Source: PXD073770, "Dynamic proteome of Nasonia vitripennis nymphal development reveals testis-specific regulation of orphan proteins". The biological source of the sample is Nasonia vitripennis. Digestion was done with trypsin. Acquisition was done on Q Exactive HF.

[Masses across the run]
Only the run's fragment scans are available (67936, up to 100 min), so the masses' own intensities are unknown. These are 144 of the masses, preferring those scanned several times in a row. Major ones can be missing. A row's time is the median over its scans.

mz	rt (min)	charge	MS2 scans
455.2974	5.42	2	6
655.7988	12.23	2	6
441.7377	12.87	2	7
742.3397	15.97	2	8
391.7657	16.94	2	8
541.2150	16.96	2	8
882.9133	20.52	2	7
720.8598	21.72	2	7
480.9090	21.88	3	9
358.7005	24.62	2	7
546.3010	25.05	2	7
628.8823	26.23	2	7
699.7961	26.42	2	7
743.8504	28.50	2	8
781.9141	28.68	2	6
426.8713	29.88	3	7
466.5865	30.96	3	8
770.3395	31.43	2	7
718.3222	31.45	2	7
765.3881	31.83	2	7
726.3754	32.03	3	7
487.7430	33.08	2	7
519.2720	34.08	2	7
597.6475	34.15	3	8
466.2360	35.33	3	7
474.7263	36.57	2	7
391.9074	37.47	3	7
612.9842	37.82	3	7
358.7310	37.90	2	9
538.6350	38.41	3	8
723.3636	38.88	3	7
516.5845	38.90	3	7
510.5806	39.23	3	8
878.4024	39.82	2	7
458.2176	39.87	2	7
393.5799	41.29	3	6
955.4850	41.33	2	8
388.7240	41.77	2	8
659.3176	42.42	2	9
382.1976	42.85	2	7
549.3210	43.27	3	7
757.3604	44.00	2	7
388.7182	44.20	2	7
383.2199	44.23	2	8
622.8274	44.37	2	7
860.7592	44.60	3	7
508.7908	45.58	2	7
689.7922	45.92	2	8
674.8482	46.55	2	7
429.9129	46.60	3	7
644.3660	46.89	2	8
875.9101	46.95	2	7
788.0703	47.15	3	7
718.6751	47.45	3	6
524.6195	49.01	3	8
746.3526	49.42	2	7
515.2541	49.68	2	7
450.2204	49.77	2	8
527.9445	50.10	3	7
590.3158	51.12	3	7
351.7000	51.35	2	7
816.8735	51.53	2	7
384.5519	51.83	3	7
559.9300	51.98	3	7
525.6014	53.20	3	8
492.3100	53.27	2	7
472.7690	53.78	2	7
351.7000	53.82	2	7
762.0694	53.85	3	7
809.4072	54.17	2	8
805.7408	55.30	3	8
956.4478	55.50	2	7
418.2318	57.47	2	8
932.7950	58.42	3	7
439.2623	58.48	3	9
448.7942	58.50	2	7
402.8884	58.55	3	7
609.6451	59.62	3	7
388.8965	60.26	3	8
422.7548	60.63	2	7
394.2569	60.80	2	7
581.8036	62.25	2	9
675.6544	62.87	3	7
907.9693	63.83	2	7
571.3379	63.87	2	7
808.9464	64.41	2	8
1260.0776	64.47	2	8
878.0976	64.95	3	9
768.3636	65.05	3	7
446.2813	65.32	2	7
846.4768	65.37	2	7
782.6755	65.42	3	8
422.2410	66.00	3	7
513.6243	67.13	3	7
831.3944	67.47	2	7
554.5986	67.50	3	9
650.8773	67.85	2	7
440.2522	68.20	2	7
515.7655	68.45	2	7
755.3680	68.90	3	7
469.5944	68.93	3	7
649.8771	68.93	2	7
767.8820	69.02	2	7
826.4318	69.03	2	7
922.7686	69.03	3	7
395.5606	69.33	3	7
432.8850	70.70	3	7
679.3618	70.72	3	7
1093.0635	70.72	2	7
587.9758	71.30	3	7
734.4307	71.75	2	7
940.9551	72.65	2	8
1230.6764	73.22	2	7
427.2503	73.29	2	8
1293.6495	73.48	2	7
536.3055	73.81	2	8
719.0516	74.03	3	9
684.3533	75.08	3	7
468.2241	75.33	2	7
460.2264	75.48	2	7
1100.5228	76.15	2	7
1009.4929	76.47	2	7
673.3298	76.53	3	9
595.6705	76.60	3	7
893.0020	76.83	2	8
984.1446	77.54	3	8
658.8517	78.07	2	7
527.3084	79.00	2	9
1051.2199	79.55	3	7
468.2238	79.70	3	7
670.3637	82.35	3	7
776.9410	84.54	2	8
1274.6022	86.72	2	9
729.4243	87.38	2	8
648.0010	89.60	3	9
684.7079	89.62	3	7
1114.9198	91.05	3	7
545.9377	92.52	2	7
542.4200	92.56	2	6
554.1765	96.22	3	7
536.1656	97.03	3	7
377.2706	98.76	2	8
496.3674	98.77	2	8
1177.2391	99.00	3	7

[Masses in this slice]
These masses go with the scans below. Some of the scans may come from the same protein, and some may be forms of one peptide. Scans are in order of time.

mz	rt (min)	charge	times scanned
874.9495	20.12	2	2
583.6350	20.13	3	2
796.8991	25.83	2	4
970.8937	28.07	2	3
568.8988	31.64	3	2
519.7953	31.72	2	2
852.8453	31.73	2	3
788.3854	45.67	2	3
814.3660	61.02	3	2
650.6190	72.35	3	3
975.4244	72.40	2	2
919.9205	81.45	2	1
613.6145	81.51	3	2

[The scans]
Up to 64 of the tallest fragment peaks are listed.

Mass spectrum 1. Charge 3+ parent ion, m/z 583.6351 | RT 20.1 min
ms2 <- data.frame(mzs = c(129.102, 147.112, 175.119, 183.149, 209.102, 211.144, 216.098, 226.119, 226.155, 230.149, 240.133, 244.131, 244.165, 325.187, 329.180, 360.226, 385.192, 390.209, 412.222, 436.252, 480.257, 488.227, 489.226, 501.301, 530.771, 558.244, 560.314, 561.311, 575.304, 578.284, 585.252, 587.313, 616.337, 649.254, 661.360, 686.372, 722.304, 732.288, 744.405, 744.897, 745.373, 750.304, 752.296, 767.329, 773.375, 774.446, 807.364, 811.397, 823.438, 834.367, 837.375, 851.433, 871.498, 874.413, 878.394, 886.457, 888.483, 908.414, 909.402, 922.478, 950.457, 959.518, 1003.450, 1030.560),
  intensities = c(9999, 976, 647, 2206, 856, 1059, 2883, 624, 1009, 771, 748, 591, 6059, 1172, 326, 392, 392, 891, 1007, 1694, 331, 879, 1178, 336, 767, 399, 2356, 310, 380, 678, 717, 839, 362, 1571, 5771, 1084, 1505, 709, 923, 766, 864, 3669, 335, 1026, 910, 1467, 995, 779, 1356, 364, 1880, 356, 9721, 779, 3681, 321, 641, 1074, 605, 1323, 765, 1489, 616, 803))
Assigned peaks: 175.119 -> y1 +R, 390.209 -> y4 +GGT, 560.314 -> y6 +GI, 661.360 -> y7 +T, 774.446 -> y8 +I, 871.498 -> y9 +P, 436.252 -> y9²⁺, 489.226 -> b4, 649.254 -> b5 +C(+57.02), 750.304 -> b6 +T, 878.394 -> b7 +K, 488.227 -> b8²⁺ +P, 732.288 -> b6-H2O, 722.304 -> a6, 216.098 -> GGT internal, 329.180 -> TGIG internal
Proposed peptide: RC(+57.02)TAC(+57.02)TKPITGIGGTR
Certainty: 99%
Next best: none in contention
Source protein: LIM zinc-binding domain-containing protein (A0A7M7Q557)

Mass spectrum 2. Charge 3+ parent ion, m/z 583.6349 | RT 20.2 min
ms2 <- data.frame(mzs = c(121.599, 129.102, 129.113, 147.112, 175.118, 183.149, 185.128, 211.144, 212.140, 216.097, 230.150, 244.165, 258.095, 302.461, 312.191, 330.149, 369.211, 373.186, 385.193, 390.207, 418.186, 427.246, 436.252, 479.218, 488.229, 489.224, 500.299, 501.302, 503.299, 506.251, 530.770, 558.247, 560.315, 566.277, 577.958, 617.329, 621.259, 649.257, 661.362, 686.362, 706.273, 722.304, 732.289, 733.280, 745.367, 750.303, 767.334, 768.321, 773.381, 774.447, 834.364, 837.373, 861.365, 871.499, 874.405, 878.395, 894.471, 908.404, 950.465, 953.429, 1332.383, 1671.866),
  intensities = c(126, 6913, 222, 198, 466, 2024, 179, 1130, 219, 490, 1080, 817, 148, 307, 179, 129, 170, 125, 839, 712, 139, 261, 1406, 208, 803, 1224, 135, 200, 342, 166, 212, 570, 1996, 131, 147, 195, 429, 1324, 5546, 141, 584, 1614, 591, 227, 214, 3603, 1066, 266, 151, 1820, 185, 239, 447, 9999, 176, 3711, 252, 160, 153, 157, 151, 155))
Same precursor as scan 1 and at about the same time. Recurring here: that scan's b8²⁺, y1, y4, y6, y7, y8, y9 and y9²⁺.
Assigned peaks: 175.118 -> y1 +R, 390.207 -> y4 +GGT, 503.299 -> y5 +I, 560.315 -> y6 +G, 661.362 -> y7 +T, 774.447 -> y8 +I, 871.499 -> y9 +P, 436.252 -> y9²⁺, 500.299 -> y10²⁺ +K, 418.186 -> b3 +RC(+57.02)T, 489.224 -> b4 +A, 649.257 -> b5 +C(+57.02), 750.303 -> b6 +T, 878.395 -> b7 +K, 488.229 -> b8²⁺ +P, 373.186 -> y4-NH3, 427.246 -> y9-H2O²⁺, 732.289 -> b6-H2O, 733.280 -> b6-NH3, 861.365 -> b7-NH3, 479.218 -> b8-H2O²⁺, 129.113 -> a1, 621.259 -> a5, 722.304 -> a6, 577.958 -> precursor-NH3³⁺, 183.149 -> PI-CO internal, 211.144 -> PI internal, 212.140 -> TK-H2O internal, 216.097 -> GGT internal, 230.150 -> TK internal, 312.191 -> PIT internal, 369.211 -> PITG internal
Proposed peptide: RC(+57.02)TAC(+57.02)TKPITGIGGTR
Certainty: 99%
Next best: none in contention
Source protein: LIM zinc-binding domain-containing protein (A0A7M7Q557)

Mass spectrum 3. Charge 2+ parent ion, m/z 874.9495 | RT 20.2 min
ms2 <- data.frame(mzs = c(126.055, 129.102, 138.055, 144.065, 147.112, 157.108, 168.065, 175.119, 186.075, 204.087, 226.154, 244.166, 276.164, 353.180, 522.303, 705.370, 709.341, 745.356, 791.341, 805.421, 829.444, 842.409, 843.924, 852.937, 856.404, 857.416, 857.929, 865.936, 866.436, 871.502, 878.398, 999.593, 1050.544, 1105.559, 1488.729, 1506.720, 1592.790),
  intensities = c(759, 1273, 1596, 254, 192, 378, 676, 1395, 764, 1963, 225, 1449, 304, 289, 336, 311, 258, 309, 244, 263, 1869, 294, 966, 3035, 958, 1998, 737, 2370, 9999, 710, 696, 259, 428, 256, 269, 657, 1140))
Same neutral mass as scan 1, in a different charge state and at about the same time. The peaks in common include scan 1's b7, y1 and y9.
Assigned peaks: 175.119 -> y1 +R, 276.164 -> y2 +T, 871.502 -> y9, 999.593 -> y10 +K, 1592.790 -> y15, 878.398 -> b7, 157.108 -> y1-H2O, 865.936 -> precursor-H2O²⁺, 866.436 -> precursor-NH3²⁺, 226.154 -> KP internal
Proposed peptide: RC(+57.02)TAC(+57.02)TKPITGIGGTR
Certainty: 90%
Next best: none in contention
Source protein: LIM zinc-binding domain-containing protein (A0A7M7Q557)

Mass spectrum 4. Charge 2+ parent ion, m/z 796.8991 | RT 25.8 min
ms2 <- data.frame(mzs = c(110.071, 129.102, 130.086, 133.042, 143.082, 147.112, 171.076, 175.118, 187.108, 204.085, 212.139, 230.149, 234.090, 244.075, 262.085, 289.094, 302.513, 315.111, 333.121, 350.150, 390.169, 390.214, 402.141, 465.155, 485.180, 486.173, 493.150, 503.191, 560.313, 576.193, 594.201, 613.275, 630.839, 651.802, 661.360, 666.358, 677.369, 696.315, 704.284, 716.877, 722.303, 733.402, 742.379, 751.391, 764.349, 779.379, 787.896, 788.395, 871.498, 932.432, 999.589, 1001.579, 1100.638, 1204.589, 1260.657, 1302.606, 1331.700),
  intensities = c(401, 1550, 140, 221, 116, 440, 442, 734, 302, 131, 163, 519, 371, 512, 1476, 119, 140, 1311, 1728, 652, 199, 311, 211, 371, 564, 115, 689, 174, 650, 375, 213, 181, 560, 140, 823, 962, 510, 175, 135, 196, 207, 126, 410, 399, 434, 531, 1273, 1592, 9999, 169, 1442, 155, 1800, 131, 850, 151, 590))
Against scan 2, this peptide measures about 156.10 Da lighter. Shared peaks include that scan's y1, y4, y6, y7 and y9. Moved by the same mass: that scan's b3 to 262.085 (b2 here), b4 to 333.121 (b3 here), b5 to 493.150 (b4 here), b6 to 594.201 (b5 here), b7 to 722.303 (b6 here).
Assigned peaks: 175.118 -> y1 +R, 390.214 -> y4 +GGT, 560.313 -> y6 +GI, 661.360 -> y7 +T, 871.498 -> y9 +PI, 999.589 -> y10 +K, 1100.638 -> y11 +T, 1260.657 -> y12 +C(+57.02), 630.839 -> y12²⁺, 1331.700 -> y13 +A, 666.358 -> y13²⁺, 716.877 -> y14²⁺ +T, 262.085 -> b2 +C(+57.02)T, 333.121 -> b3 +A, 493.150 -> b4 +C(+57.02), 594.201 -> b5 +T, 722.303 -> b6 +K, 932.432 -> b8 +PI, 244.075 -> b2-H2O, 315.111 -> b3-H2O, 576.193 -> b5-H2O, 704.284 -> b6-H2O, 133.042 -> a1, 234.090 -> a2, 465.155 -> a4, 787.896 -> precursor-H2O²⁺, 212.139 -> TK-H2O internal, 230.149 -> TK internal, 788.395 -> precursor-H2O²⁺ M+1
Proposed peptide: C(+57.02)TAC(+57.02)TKPITGIGGTR
Certainty: 99%
Next best: none in contention
Source protein: LIM zinc-binding domain-containing protein (A0A7M7Q557)

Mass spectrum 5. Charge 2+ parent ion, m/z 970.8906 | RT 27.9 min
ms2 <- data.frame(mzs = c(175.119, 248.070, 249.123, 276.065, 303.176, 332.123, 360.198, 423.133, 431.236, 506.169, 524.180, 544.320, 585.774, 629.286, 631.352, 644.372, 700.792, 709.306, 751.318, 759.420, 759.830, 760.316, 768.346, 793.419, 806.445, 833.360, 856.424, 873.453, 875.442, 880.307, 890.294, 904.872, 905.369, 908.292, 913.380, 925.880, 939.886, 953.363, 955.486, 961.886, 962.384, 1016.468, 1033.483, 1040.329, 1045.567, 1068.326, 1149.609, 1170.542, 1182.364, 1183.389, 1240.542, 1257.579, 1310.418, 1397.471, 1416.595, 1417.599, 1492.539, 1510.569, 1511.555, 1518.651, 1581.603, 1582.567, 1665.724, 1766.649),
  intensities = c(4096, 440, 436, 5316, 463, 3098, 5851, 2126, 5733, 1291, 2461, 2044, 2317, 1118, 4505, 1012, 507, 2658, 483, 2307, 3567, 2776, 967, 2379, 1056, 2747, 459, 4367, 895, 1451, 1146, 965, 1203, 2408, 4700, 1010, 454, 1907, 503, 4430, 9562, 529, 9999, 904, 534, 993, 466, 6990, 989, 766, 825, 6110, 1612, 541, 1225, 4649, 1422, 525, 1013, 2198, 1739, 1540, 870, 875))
Assigned peaks: 175.119 -> y1 +R, 303.176 -> y2 +Q, 360.198 -> y3 +G, 431.236 -> y4 +A, 544.320 -> y5 +L, 631.352 -> y6 +S, 873.453 -> y8 +NQ, 1033.483 -> y9 +C(+57.02), 1170.542 -> y10 +H, 585.774 -> y10²⁺, 1257.579 -> y11 +S, 629.286 -> y11²⁺, 1417.599 -> y12 +C(+57.02), 709.306 -> y12²⁺, 1518.651 -> y13 +T, 759.830 -> y13²⁺, 1665.724 -> y14 +F, 833.360 -> y14²⁺, 913.380 -> y15²⁺ +C(+57.02), 276.065 -> b2 +DC(+57.02), 423.133 -> b3 +F, 524.180 -> b4 +T, 1068.326 -> b8, 1182.364 -> b9 +N, 1397.471 -> b11 +QS, 856.424 -> y8-NH3, 1240.542 -> y11-NH3, 700.792 -> y12-NH3²⁺, 751.318 -> y13-NH3²⁺, 904.872 -> y15-NH3²⁺, 506.169 -> b4-H2O, 890.294 -> b7-H2O, 1492.539 -> b12-H2O, 248.070 -> a2, 961.886 -> precursor-H2O²⁺, 962.384 -> precursor-NH3²⁺, 249.123 -> FT internal, 905.369 -> y15-NH3²⁺ M+1
Proposed peptide: DC(+57.02)FTC(+57.02)SHC(+57.02)NQSLAGQR
Certainty: 99%
Next best: none in contention
Source protein: LIM zinc-binding domain-containing protein (A0A7M7Q557)

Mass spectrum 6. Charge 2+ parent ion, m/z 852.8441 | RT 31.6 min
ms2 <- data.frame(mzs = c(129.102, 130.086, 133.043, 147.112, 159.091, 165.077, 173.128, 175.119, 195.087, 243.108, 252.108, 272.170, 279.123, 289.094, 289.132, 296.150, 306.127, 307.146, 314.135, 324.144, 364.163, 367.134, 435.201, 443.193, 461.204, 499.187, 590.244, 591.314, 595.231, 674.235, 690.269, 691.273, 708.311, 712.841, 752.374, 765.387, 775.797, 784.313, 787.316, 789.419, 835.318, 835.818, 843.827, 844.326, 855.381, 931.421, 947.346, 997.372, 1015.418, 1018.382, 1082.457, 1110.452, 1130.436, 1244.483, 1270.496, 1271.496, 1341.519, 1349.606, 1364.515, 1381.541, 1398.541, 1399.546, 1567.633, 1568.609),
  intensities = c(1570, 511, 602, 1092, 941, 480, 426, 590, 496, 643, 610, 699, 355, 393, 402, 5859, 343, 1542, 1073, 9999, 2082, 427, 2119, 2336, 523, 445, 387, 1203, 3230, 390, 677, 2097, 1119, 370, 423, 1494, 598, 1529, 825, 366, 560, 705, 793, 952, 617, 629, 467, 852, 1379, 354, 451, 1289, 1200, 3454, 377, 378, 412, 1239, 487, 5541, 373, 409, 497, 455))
Assigned peaks: 147.112 -> y1 +K, 307.146 -> y2 +C(+57.02), 364.163 -> y3 +G, 435.201 -> y4 +A, 595.231 -> y5 +C(+57.02), 708.311 -> y6 +I, 855.381 -> y7 +F, 1015.418 -> y8 +C(+57.02), 1130.436 -> y9 +D, 1244.483 -> y10 +N, 1381.541 -> y11 +H, 691.273 -> y11²⁺, 1567.633 -> y12 +W, 784.313 -> y12²⁺, 324.144 -> b2 +HW, 461.204 -> b3 +H, 690.269 -> b5 +ND, 997.372 -> b7 +C(+57.02)F, 499.187 -> b7²⁺, 1110.452 -> b8 +I, 1341.519 -> b10 +C(+57.02)A, 1398.541 -> b11 +G, 129.102 -> y1-H2O, 130.086 -> y1-NH3, 289.132 -> y2-H2O, 1364.515 -> y11-NH3, 775.797 -> y12-NH3²⁺, 443.193 -> b3-H2O, 296.150 -> a2, 1082.457 -> a8, 844.326 -> precursor-NH3²⁺, 252.108 -> HN internal, 289.094 -> C(+57.02)AG internal, 367.134 -> HND internal, 133.043 -> immonium C(cam), 159.091 -> immonium W, 1399.546 -> b11 M+1
Proposed peptide: HWHNDC(+57.02)FIC(+57.02)AGC(+57.02)K
Certainty: 99%
Next best: none in contention
Source protein: LIM zinc-binding domain-containing protein (A0A7M7Q557)

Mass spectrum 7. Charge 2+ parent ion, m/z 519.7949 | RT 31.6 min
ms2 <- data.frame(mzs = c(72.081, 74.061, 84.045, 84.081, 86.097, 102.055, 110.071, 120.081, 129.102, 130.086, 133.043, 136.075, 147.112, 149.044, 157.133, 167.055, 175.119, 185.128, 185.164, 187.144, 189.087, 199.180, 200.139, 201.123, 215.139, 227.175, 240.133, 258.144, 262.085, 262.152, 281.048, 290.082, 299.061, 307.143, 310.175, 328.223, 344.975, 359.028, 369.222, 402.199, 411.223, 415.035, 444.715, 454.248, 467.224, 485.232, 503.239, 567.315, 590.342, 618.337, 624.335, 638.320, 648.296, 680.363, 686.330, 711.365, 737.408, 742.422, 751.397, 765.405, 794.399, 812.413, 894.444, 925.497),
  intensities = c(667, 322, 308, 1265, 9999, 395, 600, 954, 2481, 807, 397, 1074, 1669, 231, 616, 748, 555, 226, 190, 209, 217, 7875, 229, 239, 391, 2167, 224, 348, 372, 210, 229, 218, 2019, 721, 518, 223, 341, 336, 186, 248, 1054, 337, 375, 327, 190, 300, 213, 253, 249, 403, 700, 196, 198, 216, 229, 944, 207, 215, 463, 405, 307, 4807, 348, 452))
Assigned peaks: 147.112 -> y1 +K, 310.175 -> y2 +Y, 411.223 -> y3 +T, 567.315 -> y5 +GV, 624.335 -> y6 +G, 711.365 -> y7 +S, 812.413 -> y8 +T, 925.497 -> y9 +I, 227.175 -> b2 +II, 328.223 -> b3 +T, 129.102 -> y1-H2O, 130.086 -> y1-NH3, 794.399 -> y8-H2O, 454.248 -> y9-H2O²⁺, 199.180 -> a2, 187.144 -> IT-CO internal, 189.087 -> TS internal, 201.123 -> VT internal, 215.139 -> IT internal, 240.133 -> GVT-H2O internal, 258.144 -> GVT internal, 72.081 -> immonium V, 74.061 -> immonium T, 84.081 -> immonium K-NH3, 86.097 -> immonium L/I, 136.075 -> immonium Y
Proposed peptide: IITSGGVTYK
Certainty: 99%
Next best: none in contention
Source protein: LIM zinc-binding domain-containing protein (A0A7M7Q557)

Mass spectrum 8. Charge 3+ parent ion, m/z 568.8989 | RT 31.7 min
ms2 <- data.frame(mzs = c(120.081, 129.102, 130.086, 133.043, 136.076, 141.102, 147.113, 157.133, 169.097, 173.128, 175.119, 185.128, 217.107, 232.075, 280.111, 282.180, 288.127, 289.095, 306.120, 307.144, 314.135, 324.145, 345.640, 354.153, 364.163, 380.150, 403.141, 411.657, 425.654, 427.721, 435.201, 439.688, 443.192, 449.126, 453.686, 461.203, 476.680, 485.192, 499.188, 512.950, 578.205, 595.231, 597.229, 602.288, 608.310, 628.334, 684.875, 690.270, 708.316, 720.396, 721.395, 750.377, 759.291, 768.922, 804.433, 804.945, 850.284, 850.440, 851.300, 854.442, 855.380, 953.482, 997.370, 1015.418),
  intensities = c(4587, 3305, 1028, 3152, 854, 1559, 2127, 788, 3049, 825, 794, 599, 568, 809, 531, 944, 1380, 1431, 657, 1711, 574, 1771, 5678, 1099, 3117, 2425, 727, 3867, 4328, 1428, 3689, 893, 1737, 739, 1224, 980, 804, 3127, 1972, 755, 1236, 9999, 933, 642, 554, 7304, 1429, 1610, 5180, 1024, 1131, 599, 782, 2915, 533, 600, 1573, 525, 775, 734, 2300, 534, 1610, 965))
Same neutral mass as scan 6, in a different charge state and at about the same time. The peaks in common include that scan's y1, y2, y3, y4, y5, y6, y7 and y8.
Assigned peaks: 147.113 -> y1 +K, 307.144 -> y2 +C(+57.02), 364.163 -> y3 +G, 435.201 -> y4 +A, 595.231 -> y5 +C(+57.02), 708.316 -> y6 +I, 855.380 -> y7 +F, 1015.418 -> y8 +C(+57.02), 324.145 -> b2 +HW, 461.203 -> b3 +H, 288.127 -> b4²⁺ +N, 690.270 -> b5 +D, 345.640 -> b5²⁺, 425.654 -> b6²⁺ +C(+57.02), 997.370 -> b7 +F, 499.188 -> b7²⁺, 129.102 -> y1-H2O, 130.086 -> y1-NH3, 578.205 -> y5-NH3, 443.192 -> b3-H2O, 232.075 -> C(+57.02)A internal, 289.095 -> C(+57.02)AG internal, 449.126 -> C(+57.02)AGC(+57.02) internal, 120.081 -> immonium F, 133.043 -> immonium C(cam)
Proposed peptide: HWHNDC(+57.02)FIC(+57.02)AGC(+57.02)K
Certainty: 99%
Next best: none in contention
Source protein: LIM zinc-binding domain-containing protein (A0A7M7Q557)

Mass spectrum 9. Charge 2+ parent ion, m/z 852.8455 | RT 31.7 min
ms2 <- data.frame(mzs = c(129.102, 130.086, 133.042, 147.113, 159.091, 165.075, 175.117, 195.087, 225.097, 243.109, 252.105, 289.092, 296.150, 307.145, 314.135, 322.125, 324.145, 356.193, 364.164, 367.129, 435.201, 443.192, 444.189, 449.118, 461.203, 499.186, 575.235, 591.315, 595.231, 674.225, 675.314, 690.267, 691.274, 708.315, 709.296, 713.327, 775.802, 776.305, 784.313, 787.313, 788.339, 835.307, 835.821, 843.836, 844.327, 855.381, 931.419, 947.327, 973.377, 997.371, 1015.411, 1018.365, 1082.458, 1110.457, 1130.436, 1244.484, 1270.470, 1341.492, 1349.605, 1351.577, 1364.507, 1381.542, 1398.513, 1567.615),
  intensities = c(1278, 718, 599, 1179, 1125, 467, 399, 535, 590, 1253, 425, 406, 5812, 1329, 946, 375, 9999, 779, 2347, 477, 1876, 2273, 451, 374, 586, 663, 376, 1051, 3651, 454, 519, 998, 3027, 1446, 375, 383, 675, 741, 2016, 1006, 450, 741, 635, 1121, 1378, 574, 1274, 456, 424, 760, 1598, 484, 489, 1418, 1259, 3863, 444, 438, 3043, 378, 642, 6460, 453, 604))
Same neutral mass as scan 8, at another charge and at about the same time. Shared peaks include scan 8's y1, y2, y3, y4, y5, y6, y7 and y8.
Assigned peaks: 147.113 -> y1 +K, 307.145 -> y2 +C(+57.02), 364.164 -> y3 +G, 435.201 -> y4 +A, 595.231 -> y5 +C(+57.02), 708.315 -> y6 +I, 855.381 -> y7 +F, 1015.411 -> y8 +C(+57.02), 1130.436 -> y9 +D, 1244.484 -> y10 +N, 1381.542 -> y11 +H, 691.274 -> y11²⁺, 1567.615 -> y12 +W, 784.313 -> y12²⁺, 324.145 -> b2 +HW, 461.203 -> b3 +H, 690.267 -> b5 +ND, 997.371 -> b7 +C(+57.02)F, 499.186 -> b7²⁺, 1110.457 -> b8 +I, 129.102 -> y1-H2O, 130.086 -> y1-NH3, 1364.507 -> y11-NH3, 775.802 -> y12-NH3²⁺, 443.192 -> b3-H2O, 296.150 -> a2, 1082.458 -> a8, 843.836 -> precursor-H2O²⁺, 844.327 -> precursor-NH3²⁺, 133.042 -> immonium C(cam), 159.091 -> immonium W, 776.305 -> y12-NH3²⁺ M+1
Proposed peptide: HWHNDC(+57.02)FIC(+57.02)AGC(+57.02)K
Certainty: 99%
Next best: none in contention
Source protein: LIM zinc-binding domain-containing protein (A0A7M7Q557)

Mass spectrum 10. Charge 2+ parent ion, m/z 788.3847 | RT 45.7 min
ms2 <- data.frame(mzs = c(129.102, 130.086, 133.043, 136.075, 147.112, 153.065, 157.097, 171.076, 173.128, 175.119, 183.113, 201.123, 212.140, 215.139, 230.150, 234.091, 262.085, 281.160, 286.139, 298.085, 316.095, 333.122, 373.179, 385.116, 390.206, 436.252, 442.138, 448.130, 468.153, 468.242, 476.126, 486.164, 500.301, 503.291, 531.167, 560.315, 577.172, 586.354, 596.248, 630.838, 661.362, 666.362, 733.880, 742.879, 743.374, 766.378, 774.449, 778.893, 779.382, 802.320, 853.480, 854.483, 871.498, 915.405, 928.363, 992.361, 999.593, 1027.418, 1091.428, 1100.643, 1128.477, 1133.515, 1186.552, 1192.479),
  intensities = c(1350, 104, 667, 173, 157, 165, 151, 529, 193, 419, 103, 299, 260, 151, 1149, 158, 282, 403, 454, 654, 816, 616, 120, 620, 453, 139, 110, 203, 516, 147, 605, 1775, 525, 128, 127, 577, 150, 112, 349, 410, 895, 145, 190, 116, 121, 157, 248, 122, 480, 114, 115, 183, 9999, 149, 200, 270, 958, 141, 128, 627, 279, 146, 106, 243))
Against scan 4, this peptide measures about 17.03 Da lighter. Shared peaks include scan 4's y4, y6, y7, y9, y10, y11, y12²⁺ and y13²⁺. Shifted by that mass: scan 4's b3 to 316.095, b4 to 476.126, b5 to 577.172, b8 to 915.405.
Assigned peaks: 175.119 -> y1 +R, 390.206 -> y4 +GGT, 503.291 -> y5 +I, 560.315 -> y6 +G, 661.362 -> y7 +T, 774.449 -> y8 +I, 871.498 -> y9 +P, 436.252 -> y9²⁺, 999.593 -> y10 +K, 500.301 -> y10²⁺, 1100.643 -> y11 +T, 630.838 -> y12²⁺ +C(+57.02), 666.362 -> y13²⁺ +A, 316.095 -> b3 +C(+39.99)TA, 476.126 -> b4 +C(+57.02), 577.172 -> b5 +T, 802.320 -> b7 +KP, 915.405 -> b8 +I, 1186.552 -> b11 +TGI, 373.179 -> y4-NH3, 853.480 -> y9-H2O, 298.085 -> b3-H2O, 448.130 -> a4, 779.382 -> precursor-H2O²⁺, 212.140 -> TK-H2O internal, 215.139 -> IT internal, 230.150 -> TK internal, 234.091 -> C(+57.02)T-CO internal, 262.085 -> C(+57.02)T internal, 333.122 -> TAC(+57.02) internal, 133.043 -> immonium C(cam)
Proposed peptide: C(+39.99)TAC(+57.02)TKPITGIGGTR
Certainty: 75%
Next best: none in contention
Source protein: LIM zinc-binding domain-containing protein (A0A7M7Q557), if the peptide is right

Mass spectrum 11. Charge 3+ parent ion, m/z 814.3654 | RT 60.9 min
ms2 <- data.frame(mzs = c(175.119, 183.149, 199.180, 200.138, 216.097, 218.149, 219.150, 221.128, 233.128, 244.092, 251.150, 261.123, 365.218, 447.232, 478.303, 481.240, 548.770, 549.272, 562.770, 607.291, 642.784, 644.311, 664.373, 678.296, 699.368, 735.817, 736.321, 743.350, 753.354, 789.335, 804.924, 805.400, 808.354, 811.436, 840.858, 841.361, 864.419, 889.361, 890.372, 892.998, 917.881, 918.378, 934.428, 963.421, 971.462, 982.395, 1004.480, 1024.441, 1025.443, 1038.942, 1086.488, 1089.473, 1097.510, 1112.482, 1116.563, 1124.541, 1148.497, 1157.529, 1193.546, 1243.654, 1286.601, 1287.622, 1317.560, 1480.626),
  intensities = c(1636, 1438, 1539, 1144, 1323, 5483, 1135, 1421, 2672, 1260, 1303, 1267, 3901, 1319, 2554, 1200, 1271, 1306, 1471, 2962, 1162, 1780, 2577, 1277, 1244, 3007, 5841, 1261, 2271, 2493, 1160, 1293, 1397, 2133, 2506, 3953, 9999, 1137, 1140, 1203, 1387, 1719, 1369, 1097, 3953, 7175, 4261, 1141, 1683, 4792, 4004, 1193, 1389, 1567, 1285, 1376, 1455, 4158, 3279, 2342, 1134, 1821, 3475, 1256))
Assigned peaks: 218.149 -> y2 +AK, 365.218 -> y3 +F, 478.303 -> y4 +L, 664.373 -> y6 +GE, 811.436 -> y7 +F, 971.462 -> y8 +C(+57.02), 1086.488 -> y9 +D, 1157.529 -> y10 +A, 1317.560 -> y11 +C(+57.02), 1480.626 -> y12 +Y, 789.335 -> y13²⁺ +P, 607.291 -> b5, 736.321 -> b6 +E, 864.419 -> b7 +K, 481.240 -> b8²⁺ +P, 1124.541 -> b9 +Y, 562.770 -> b9²⁺, 642.784 -> b10²⁺ +C(+57.02), 678.296 -> b11²⁺ +A, 735.817 -> b12²⁺ +D, 889.361 -> b14²⁺ +C(+57.02)F, 917.881 -> b15²⁺ +G, 982.395 -> b16²⁺ +E, 1038.942 -> b17²⁺ +L, 1112.482 -> b18²⁺ +F, 200.138 -> y2-H2O, 221.128 -> a2, 808.354 -> precursor-H2O³⁺, 233.128 -> PY-CO internal, 261.123 -> PY internal, 918.378 -> b15²⁺ M+1
Proposed peptide: FTSRDEKPYC(+57.02)ADC(+57.02)FGELFAK
Certainty: 99%
Next best: none in contention
Source protein: LIM zinc-binding domain-containing protein (A0A7M7Q557)

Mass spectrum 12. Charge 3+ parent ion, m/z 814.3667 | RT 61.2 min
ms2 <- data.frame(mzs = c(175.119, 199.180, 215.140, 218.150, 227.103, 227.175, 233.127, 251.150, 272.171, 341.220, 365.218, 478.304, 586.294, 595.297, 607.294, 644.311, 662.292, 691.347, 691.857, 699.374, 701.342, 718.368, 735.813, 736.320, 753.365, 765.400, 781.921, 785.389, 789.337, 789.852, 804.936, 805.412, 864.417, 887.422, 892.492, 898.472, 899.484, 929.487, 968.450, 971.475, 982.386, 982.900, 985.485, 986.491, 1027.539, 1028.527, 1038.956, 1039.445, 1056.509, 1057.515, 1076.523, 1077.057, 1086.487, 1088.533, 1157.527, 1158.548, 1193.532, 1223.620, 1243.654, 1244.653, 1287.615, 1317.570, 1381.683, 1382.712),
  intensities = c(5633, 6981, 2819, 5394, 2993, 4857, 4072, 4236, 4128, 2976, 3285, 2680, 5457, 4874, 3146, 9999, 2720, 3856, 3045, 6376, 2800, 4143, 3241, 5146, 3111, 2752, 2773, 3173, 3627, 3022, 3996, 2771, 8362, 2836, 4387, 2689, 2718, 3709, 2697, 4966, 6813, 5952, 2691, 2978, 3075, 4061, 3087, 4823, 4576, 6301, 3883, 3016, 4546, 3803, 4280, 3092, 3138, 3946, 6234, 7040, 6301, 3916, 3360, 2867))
The same precursor as scan 11 and at about the same time. Shared peaks include that scan's y2, y3, y4, y8, y9, y10, y11 and y13²⁺.
Assigned peaks: 218.150 -> y2 +AK, 365.218 -> y3 +F, 478.304 -> y4 +L, 971.475 -> y8, 1086.487 -> y9 +D, 1157.527 -> y10 +A, 1317.570 -> y11 +C(+57.02), 789.337 -> y13²⁺ +PY, 607.294 -> b5, 736.320 -> b6 +E, 864.417 -> b7 +K, 735.813 -> b12²⁺, 982.386 -> b16²⁺, 1038.956 -> b17²⁺ +L
Proposed peptide: FTSRDEKPYC(+57.02)ADC(+57.02)FGELFAK
Certainty: 99%
Next best: none in contention
Source protein: LIM zinc-binding domain-containing protein (A0A7M7Q557)

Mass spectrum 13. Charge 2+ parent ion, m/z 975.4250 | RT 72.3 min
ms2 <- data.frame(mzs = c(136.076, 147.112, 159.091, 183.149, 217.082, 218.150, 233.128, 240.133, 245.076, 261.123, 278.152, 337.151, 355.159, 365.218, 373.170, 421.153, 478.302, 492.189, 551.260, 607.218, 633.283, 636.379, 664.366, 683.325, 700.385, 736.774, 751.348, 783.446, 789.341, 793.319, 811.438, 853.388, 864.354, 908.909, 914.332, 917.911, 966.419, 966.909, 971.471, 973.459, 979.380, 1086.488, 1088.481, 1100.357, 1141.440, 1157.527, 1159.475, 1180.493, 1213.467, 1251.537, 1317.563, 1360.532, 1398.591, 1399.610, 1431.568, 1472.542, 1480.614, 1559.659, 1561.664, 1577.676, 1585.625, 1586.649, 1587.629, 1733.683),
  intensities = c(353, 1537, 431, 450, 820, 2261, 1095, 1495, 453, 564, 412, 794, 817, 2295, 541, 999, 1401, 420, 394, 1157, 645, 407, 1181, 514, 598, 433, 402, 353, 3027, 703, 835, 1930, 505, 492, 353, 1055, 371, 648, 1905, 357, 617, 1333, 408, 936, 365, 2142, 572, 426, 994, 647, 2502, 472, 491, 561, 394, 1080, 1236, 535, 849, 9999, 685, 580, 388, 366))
Compared with scan 11, this peptide measures about 491.24 Da lighter. The peaks in common include that scan's y6, y7, y8, y9, y10, y11, y12 and y13²⁺. Moved by the same mass, divided by the ion's charge: that scan's b6 to 245.076 (b2 here), b7 to 373.170 (b3 here), b16²⁺ to 736.774 (b12²⁺ here).
Assigned peaks: 147.112 -> y1 +K, 218.150 -> y2 +A, 365.218 -> y3 +F, 478.302 -> y4 +L, 664.366 -> y6 +GE, 811.438 -> y7 +F, 971.471 -> y8 +C(+57.02), 1086.488 -> y9 +D, 1157.527 -> y10 +A, 1317.563 -> y11 +C(+57.02), 1480.614 -> y12 +Y, 1577.676 -> y13 +P, 789.341 -> y13²⁺, 853.388 -> y14²⁺ +K, 917.911 -> y15²⁺ +E, 245.076 -> b2 +DE, 373.170 -> b3 +K, 633.283 -> b5 +PY, 793.319 -> b6 +C(+57.02), 864.354 -> b7 +A, 979.380 -> b8 +D, 1472.542 -> b12, 736.774 -> b12²⁺, 1585.625 -> b13 +L, 1559.659 -> y13-H2O, 908.909 -> y15-H2O²⁺, 355.159 -> b3-H2O, 217.082 -> a2, 966.419 -> precursor-H2O²⁺, 966.909 -> precursor-NH3²⁺, 233.128 -> PY-CO internal, 261.123 -> PY internal, 421.153 -> PYC(+57.02) internal, 492.189 -> PYC(+57.02)A internal, 607.218 -> PYC(+57.02)AD internal, 136.076 -> immonium Y
Proposed peptide: DEKPYC(+57.02)ADC(+57.02)FGELFAK
Certainty: 99%
Next best: none in contention
Source protein: LIM zinc-binding domain-containing protein (A0A7M7Q557)
Likely co-fragmented peptide: KNDLDDSLQAHQYFADANEAESWMK, charge 3, m/z 976.11; its peaks: 278.152 -> y2, 551.260 -> y4, 751.348 -> y6, 1180.493 -> y10, 1251.537 -> y11, 1398.591 -> y12, 1561.664 -> y13

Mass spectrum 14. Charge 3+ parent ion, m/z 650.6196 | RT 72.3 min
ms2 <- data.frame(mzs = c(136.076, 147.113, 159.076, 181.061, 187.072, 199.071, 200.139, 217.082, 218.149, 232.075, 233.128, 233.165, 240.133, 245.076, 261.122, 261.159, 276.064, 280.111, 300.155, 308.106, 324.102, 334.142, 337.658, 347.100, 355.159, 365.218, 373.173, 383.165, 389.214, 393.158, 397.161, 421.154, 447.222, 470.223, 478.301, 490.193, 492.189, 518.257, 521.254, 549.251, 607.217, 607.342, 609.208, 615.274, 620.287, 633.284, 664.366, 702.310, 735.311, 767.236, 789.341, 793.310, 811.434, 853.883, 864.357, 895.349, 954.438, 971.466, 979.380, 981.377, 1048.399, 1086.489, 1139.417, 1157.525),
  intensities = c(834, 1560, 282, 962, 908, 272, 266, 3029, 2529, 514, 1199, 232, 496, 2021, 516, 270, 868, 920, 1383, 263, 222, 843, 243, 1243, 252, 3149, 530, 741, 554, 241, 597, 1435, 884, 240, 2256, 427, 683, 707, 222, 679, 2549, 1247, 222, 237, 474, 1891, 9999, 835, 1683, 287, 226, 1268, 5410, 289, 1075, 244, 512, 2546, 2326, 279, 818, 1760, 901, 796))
Same neutral mass as scan 13, in a different charge state and at about the same time. Shared peaks include scan 13's y3, y4, y6, y7, y8, y9, y10 and y13²⁺.
Assigned peaks: 147.113 -> y1 +K, 218.149 -> y2 +A, 365.218 -> y3 +F, 478.301 -> y4 +L, 607.342 -> y5 +E, 664.366 -> y6 +G, 811.434 -> y7 +F, 971.466 -> y8 +C(+57.02), 1086.489 -> y9 +D, 1157.525 -> y10 +A, 789.341 -> y13²⁺ +PYC(+57.02), 245.076 -> b2 +DE, 373.173 -> b3 +K, 470.223 -> b4 +P, 633.284 -> b5 +Y, 793.310 -> b6 +C(+57.02), 397.161 -> b6²⁺, 864.357 -> b7 +A, 979.380 -> b8 +D, 490.193 -> b8²⁺, 1139.417 -> b9 +C(+57.02), 200.139 -> y2-H2O, 954.438 -> y8-NH3, 355.159 -> b3-H2O, 615.274 -> b5-H2O, 217.082 -> a2, 159.076 -> AD-CO internal, 187.072 -> AD internal, 232.075 -> C(+57.02)A internal, 233.128 -> PY-CO internal, 233.165 -> LF-CO internal, 261.122 -> PY internal, 261.159 -> LF internal, 276.064 -> DC(+57.02) internal, 280.111 -> C(+57.02)F-CO internal, 300.155 -> GEL internal, 308.106 -> C(+57.02)F internal, 324.102 -> YC(+57.02) internal, 334.142 -> FGE internal, 347.100 -> C(+57.02)AD internal, 421.154 -> PYC(+57.02) internal, 447.222 -> FGEL internal, 492.189 -> PYC(+57.02)A internal, 518.257 -> EKPY internal, 549.251 -> KPYC(+57.02) internal, 607.217 -> PYC(+57.02)AD internal, 136.076 -> immonium Y
Proposed peptide: DEKPYC(+57.02)ADC(+57.02)FGELFAK
Certainty: 99%
Next best: none in contention
Source protein: LIM zinc-binding domain-containing protein (A0A7M7Q557)

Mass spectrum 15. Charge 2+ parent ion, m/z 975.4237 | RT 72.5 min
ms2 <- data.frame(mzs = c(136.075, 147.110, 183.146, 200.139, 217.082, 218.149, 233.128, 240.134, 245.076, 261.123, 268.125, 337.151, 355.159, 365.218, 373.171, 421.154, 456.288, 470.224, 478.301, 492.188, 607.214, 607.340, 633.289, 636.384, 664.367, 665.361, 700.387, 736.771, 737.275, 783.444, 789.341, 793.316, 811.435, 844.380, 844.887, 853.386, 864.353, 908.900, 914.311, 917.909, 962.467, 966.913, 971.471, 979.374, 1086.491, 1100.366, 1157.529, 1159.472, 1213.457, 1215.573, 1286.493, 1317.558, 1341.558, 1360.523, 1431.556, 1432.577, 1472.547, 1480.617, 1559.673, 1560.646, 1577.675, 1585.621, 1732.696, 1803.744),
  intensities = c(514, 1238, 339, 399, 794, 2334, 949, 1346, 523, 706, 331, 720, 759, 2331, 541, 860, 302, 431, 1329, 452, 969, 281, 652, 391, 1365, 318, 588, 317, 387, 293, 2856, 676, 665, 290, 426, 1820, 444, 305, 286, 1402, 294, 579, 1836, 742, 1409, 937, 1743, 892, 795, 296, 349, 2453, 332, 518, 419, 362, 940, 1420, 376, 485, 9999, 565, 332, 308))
Same precursor as scan 13 and at about the same time. Recurring here: scan 13's y9, y10, y11, y12, y13, y13²⁺, y14²⁺ and y15²⁺.
Assigned peaks: 147.110 -> y1 +K, 218.149 -> y2 +A, 365.218 -> y3 +F, 478.301 -> y4 +L, 607.340 -> y5 +E, 664.367 -> y6 +G, 811.435 -> y7 +F, 971.471 -> y8 +C(+57.02), 1086.491 -> y9 +D, 1157.529 -> y10 +A, 1317.558 -> y11 +C(+57.02), 1480.617 -> y12 +Y, 1577.675 -> y13 +P, 789.341 -> y13²⁺, 853.386 -> y14²⁺ +K, 917.909 -> y15²⁺ +E, 245.076 -> b2 +DE, 373.171 -> b3 +K, 470.224 -> b4 +P, 633.289 -> b5 +Y, 793.316 -> b6 +C(+57.02), 864.353 -> b7 +A, 979.374 -> b8 +D, 1286.493 -> b10 +C(+57.02)F, 1472.547 -> b12 +GE, 736.771 -> b12²⁺, 1585.621 -> b13 +L, 1732.696 -> b14 +F, 1803.744 -> b15 +A, 200.139 -> y2-H2O, 1559.673 -> y13-H2O, 1560.646 -> y13-NH3, 844.380 -> y14-H2O²⁺, 908.900 -> y15-H2O²⁺, 355.159 -> b3-H2O, 217.082 -> a2, 966.913 -> precursor-NH3²⁺, 233.128 -> PY-CO internal, 261.123 -> PY internal, 421.154 -> PYC(+57.02) internal, 492.188 -> PYC(+57.02)A internal, 607.214 -> PYC(+57.02)AD internal, 136.075 -> immonium Y, 737.275 -> b12²⁺ M+1, 844.887 -> y14-H2O²⁺ M+1
Proposed peptide: DEKPYC(+57.02)ADC(+57.02)FGELFAK
Certainty: 99%
Next best: none in contention
Source protein: LIM zinc-binding domain-containing protein (A0A7M7Q557)

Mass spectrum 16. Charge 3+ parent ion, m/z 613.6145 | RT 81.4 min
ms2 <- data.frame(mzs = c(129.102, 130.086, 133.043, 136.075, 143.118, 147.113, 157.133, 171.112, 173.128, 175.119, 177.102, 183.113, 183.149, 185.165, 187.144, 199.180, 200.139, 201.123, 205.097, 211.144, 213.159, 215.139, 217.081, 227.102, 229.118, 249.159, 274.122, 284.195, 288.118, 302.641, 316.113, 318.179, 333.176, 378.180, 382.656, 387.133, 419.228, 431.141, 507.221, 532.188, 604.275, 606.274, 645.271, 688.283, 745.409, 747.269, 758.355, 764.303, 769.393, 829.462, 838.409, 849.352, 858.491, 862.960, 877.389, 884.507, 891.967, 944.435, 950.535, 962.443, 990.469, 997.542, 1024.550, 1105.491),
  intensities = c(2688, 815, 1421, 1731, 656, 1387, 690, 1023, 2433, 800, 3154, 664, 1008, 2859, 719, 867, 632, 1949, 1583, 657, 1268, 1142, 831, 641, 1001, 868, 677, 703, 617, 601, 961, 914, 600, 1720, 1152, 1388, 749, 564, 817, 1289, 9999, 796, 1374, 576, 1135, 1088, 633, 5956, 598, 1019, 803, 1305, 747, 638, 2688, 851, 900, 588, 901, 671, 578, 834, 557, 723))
Assigned peaks: 147.113 -> y1 +K, 378.180 -> y3 +C(+57.02)A, 507.221 -> y4 +E, 604.275 -> y5 +P, 302.641 -> y5²⁺, 764.303 -> y6 +C(+57.02), 382.656 -> y6²⁺, 877.389 -> y7 +I, 990.469 -> y8 +I, 1105.491 -> y9 +D, 205.097 -> b2 +GF, 318.179 -> b3 +I, 419.228 -> b4 +T, 849.352 -> b8, 962.443 -> b9 +I, 129.102 -> y1-H2O, 130.086 -> y1-NH3, 200.139 -> y2-H2O, 201.123 -> y2-NH3, 944.435 -> b9-H2O, 177.102 -> a2, 187.144 -> IT-CO internal, 215.139 -> IT internal, 217.081 -> TD internal, 227.102 -> PE internal, 229.118 -> DI internal, 274.122 -> IC(+57.02) internal, 288.118 -> TDA internal, 316.113 -> DAE internal, 387.133 -> C(+57.02)PE internal, 431.141 -> DAED internal, 133.043 -> immonium C(cam)
Proposed peptide: GFITDAEDIIC(+57.02)PEC(+57.02)AK
Certainty: 99%
Next best: none in contention
Source protein: LIM zinc-binding domain-containing protein (A0A7M7Q557)

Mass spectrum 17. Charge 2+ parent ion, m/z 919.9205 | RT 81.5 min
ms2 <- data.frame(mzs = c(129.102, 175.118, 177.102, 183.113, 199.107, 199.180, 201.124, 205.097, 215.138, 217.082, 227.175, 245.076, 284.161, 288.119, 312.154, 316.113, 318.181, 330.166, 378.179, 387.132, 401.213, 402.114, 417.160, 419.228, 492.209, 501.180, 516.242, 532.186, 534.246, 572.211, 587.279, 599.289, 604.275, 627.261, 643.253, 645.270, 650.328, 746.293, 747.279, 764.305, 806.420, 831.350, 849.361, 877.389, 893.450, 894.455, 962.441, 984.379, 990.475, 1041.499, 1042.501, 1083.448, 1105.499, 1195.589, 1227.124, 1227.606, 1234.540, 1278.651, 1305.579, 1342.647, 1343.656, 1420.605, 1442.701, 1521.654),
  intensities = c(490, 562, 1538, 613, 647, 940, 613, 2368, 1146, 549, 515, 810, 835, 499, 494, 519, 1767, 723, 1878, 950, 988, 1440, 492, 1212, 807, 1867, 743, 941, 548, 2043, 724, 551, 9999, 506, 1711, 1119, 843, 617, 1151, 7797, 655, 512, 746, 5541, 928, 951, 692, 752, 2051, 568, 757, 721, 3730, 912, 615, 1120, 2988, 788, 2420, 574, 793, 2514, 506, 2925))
Same neutral mass as scan 16, at another charge and at about the same time. Recurring here: that scan's b8, b9, y3, y5, y6, y7, y8 and y9.
Assigned peaks: 378.179 -> y3 +C(+57.02)AK, 604.275 -> y5 +PE, 764.305 -> y6 +C(+57.02), 877.389 -> y7 +I, 990.475 -> y8 +I, 1105.499 -> y9 +D, 1234.540 -> y10 +E, 1305.579 -> y11 +A, 1420.605 -> y12 +D, 1521.654 -> y13 +T, 205.097 -> b2 +GF, 318.181 -> b3 +I, 419.228 -> b4 +T, 849.361 -> b8, 962.441 -> b9 +I, 129.102 -> y1-H2O, 201.124 -> y2-NH3, 746.293 -> y6-H2O, 747.279 -> y6-NH3, 401.213 -> b4-H2O, 516.242 -> b5-H2O, 587.279 -> b6-H2O, 831.350 -> b8-H2O, 177.102 -> a2, 199.180 -> II-CO internal, 215.138 -> IT internal, 217.082 -> TD internal, 227.175 -> II internal, 245.076 -> ED internal, 288.119 -> TDA internal, 312.154 -> ITD-H2O internal, 316.113 -> DAE internal, 330.166 -> ITD internal, 387.132 -> C(+57.02)PE internal, 417.160 -> TDAE internal
Proposed peptide: GFITDAEDIIC(+57.02)PEC(+57.02)AK
Certainty: 99%
Next best: none in contention
Source protein: LIM zinc-binding domain-containing protein (A0A7M7Q557)

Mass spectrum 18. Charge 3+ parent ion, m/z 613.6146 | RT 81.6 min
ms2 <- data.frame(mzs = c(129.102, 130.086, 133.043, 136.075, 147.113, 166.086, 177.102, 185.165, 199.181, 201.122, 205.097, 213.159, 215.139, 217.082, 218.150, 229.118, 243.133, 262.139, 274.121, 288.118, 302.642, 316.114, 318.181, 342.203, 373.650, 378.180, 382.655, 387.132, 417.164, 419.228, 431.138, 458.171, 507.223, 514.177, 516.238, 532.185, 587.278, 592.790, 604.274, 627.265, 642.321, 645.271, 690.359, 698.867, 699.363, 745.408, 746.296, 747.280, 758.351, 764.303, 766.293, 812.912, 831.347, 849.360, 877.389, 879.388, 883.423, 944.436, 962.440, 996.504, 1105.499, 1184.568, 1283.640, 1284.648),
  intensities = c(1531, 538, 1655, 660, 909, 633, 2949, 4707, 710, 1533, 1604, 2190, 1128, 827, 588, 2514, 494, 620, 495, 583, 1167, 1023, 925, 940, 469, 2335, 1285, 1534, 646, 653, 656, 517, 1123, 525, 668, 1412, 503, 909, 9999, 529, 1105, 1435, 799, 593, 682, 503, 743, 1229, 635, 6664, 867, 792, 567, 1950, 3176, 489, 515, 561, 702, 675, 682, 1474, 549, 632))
The same precursor as scan 16 and at about the same time. Shared peaks include that scan's y3, y4, y5, y5²⁺, y6, y6²⁺, y7 and y9.
Assigned peaks: 147.113 -> y1 +K, 218.150 -> y2 +A, 378.180 -> y3 +C(+57.02), 507.223 -> y4 +E, 604.274 -> y5 +P, 302.642 -> y5²⁺, 764.303 -> y6 +C(+57.02), 382.655 -> y6²⁺, 877.389 -> y7 +I, 1105.499 -> y9 +DI, 205.097 -> b2 +GF, 318.181 -> b3 +I, 419.228 -> b4 +T, 849.360 -> b8, 962.440 -> b9 +I, 129.102 -> y1-H2O, 130.086 -> y1-NH3, 201.122 -> y2-NH3, 746.296 -> y6-H2O, 747.280 -> y6-NH3, 373.650 -> y6-H2O²⁺, 587.278 -> b6-H2O, 831.347 -> b8-H2O, 944.436 -> b9-H2O, 177.102 -> a2, 215.139 -> IT internal, 217.082 -> TD internal, 229.118 -> DI internal, 274.121 -> IC(+57.02) internal, 288.118 -> TDA internal, 316.114 -> DAE internal, 342.203 -> DII internal, 387.132 -> C(+57.02)PE internal, 417.164 -> TDAE internal, 431.138 -> DAED internal, 458.171 -> PEC(+57.02)A internal, 133.043 -> immonium C(cam)
Proposed peptide: GFITDAEDIIC(+57.02)PEC(+57.02)AK
Certainty: 99%
Next best: none in contention
Source protein: LIM zinc-binding domain-containing protein (A0A7M7Q557)

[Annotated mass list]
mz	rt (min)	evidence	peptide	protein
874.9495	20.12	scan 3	RC(+57.02)TAC(+57.02)TKPITGIGGTR	LIM zinc-binding domain-containing protein (A0A7M7Q557)
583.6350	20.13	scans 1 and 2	RC(+57.02)TAC(+57.02)TKPITGIGGTR	LIM zinc-binding domain-containing protein (A0A7M7Q557)
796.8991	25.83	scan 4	C(+57.02)TAC(+57.02)TKPITGIGGTR	LIM zinc-binding domain-containing protein (A0A7M7Q557)
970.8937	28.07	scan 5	DC(+57.02)FTC(+57.02)SHC(+57.02)NQSLAGQR	LIM zinc-binding domain-containing protein (A0A7M7Q557)
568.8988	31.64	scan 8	HWHNDC(+57.02)FIC(+57.02)AGC(+57.02)K	LIM zinc-binding domain-containing protein (A0A7M7Q557)
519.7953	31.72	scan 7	IITSGGVTYK	LIM zinc-binding domain-containing protein (A0A7M7Q557)
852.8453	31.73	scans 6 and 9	HWHNDC(+57.02)FIC(+57.02)AGC(+57.02)K	LIM zinc-binding domain-containing protein (A0A7M7Q557)
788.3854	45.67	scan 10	C(+39.99)TAC(+57.02)TKPITGIGGTR (uncertain)	LIM zinc-binding domain-containing protein (A0A7M7Q557), if the peptide is right
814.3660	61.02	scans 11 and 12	FTSRDEKPYC(+57.02)ADC(+57.02)FGELFAK	LIM zinc-binding domain-containing protein (A0A7M7Q557)
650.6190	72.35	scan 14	DEKPYC(+57.02)ADC(+57.02)FGELFAK	LIM zinc-binding domain-containing protein (A0A7M7Q557)
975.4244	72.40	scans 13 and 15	DEKPYC(+57.02)ADC(+57.02)FGELFAK	LIM zinc-binding domain-containing protein (A0A7M7Q557)
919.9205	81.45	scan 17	GFITDAEDIIC(+57.02)PEC(+57.02)AK	LIM zinc-binding domain-containing protein (A0A7M7Q557)
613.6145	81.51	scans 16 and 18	GFITDAEDIIC(+57.02)PEC(+57.02)AK	LIM zinc-binding domain-containing protein (A0A7M7Q557)

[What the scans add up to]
- Scans 1, 2, 3, 4, 5, 6, 7, 8, 9, 11, 12, 13, 14, 15, 16, 17 and 18: 8 peptides of LIM zinc-binding domain-containing protein (A0A7M7Q557). These scans cover residues 235-244, 251-302, 310-322 and 329-344 of its 348 residues. Scan 10 may belong here too.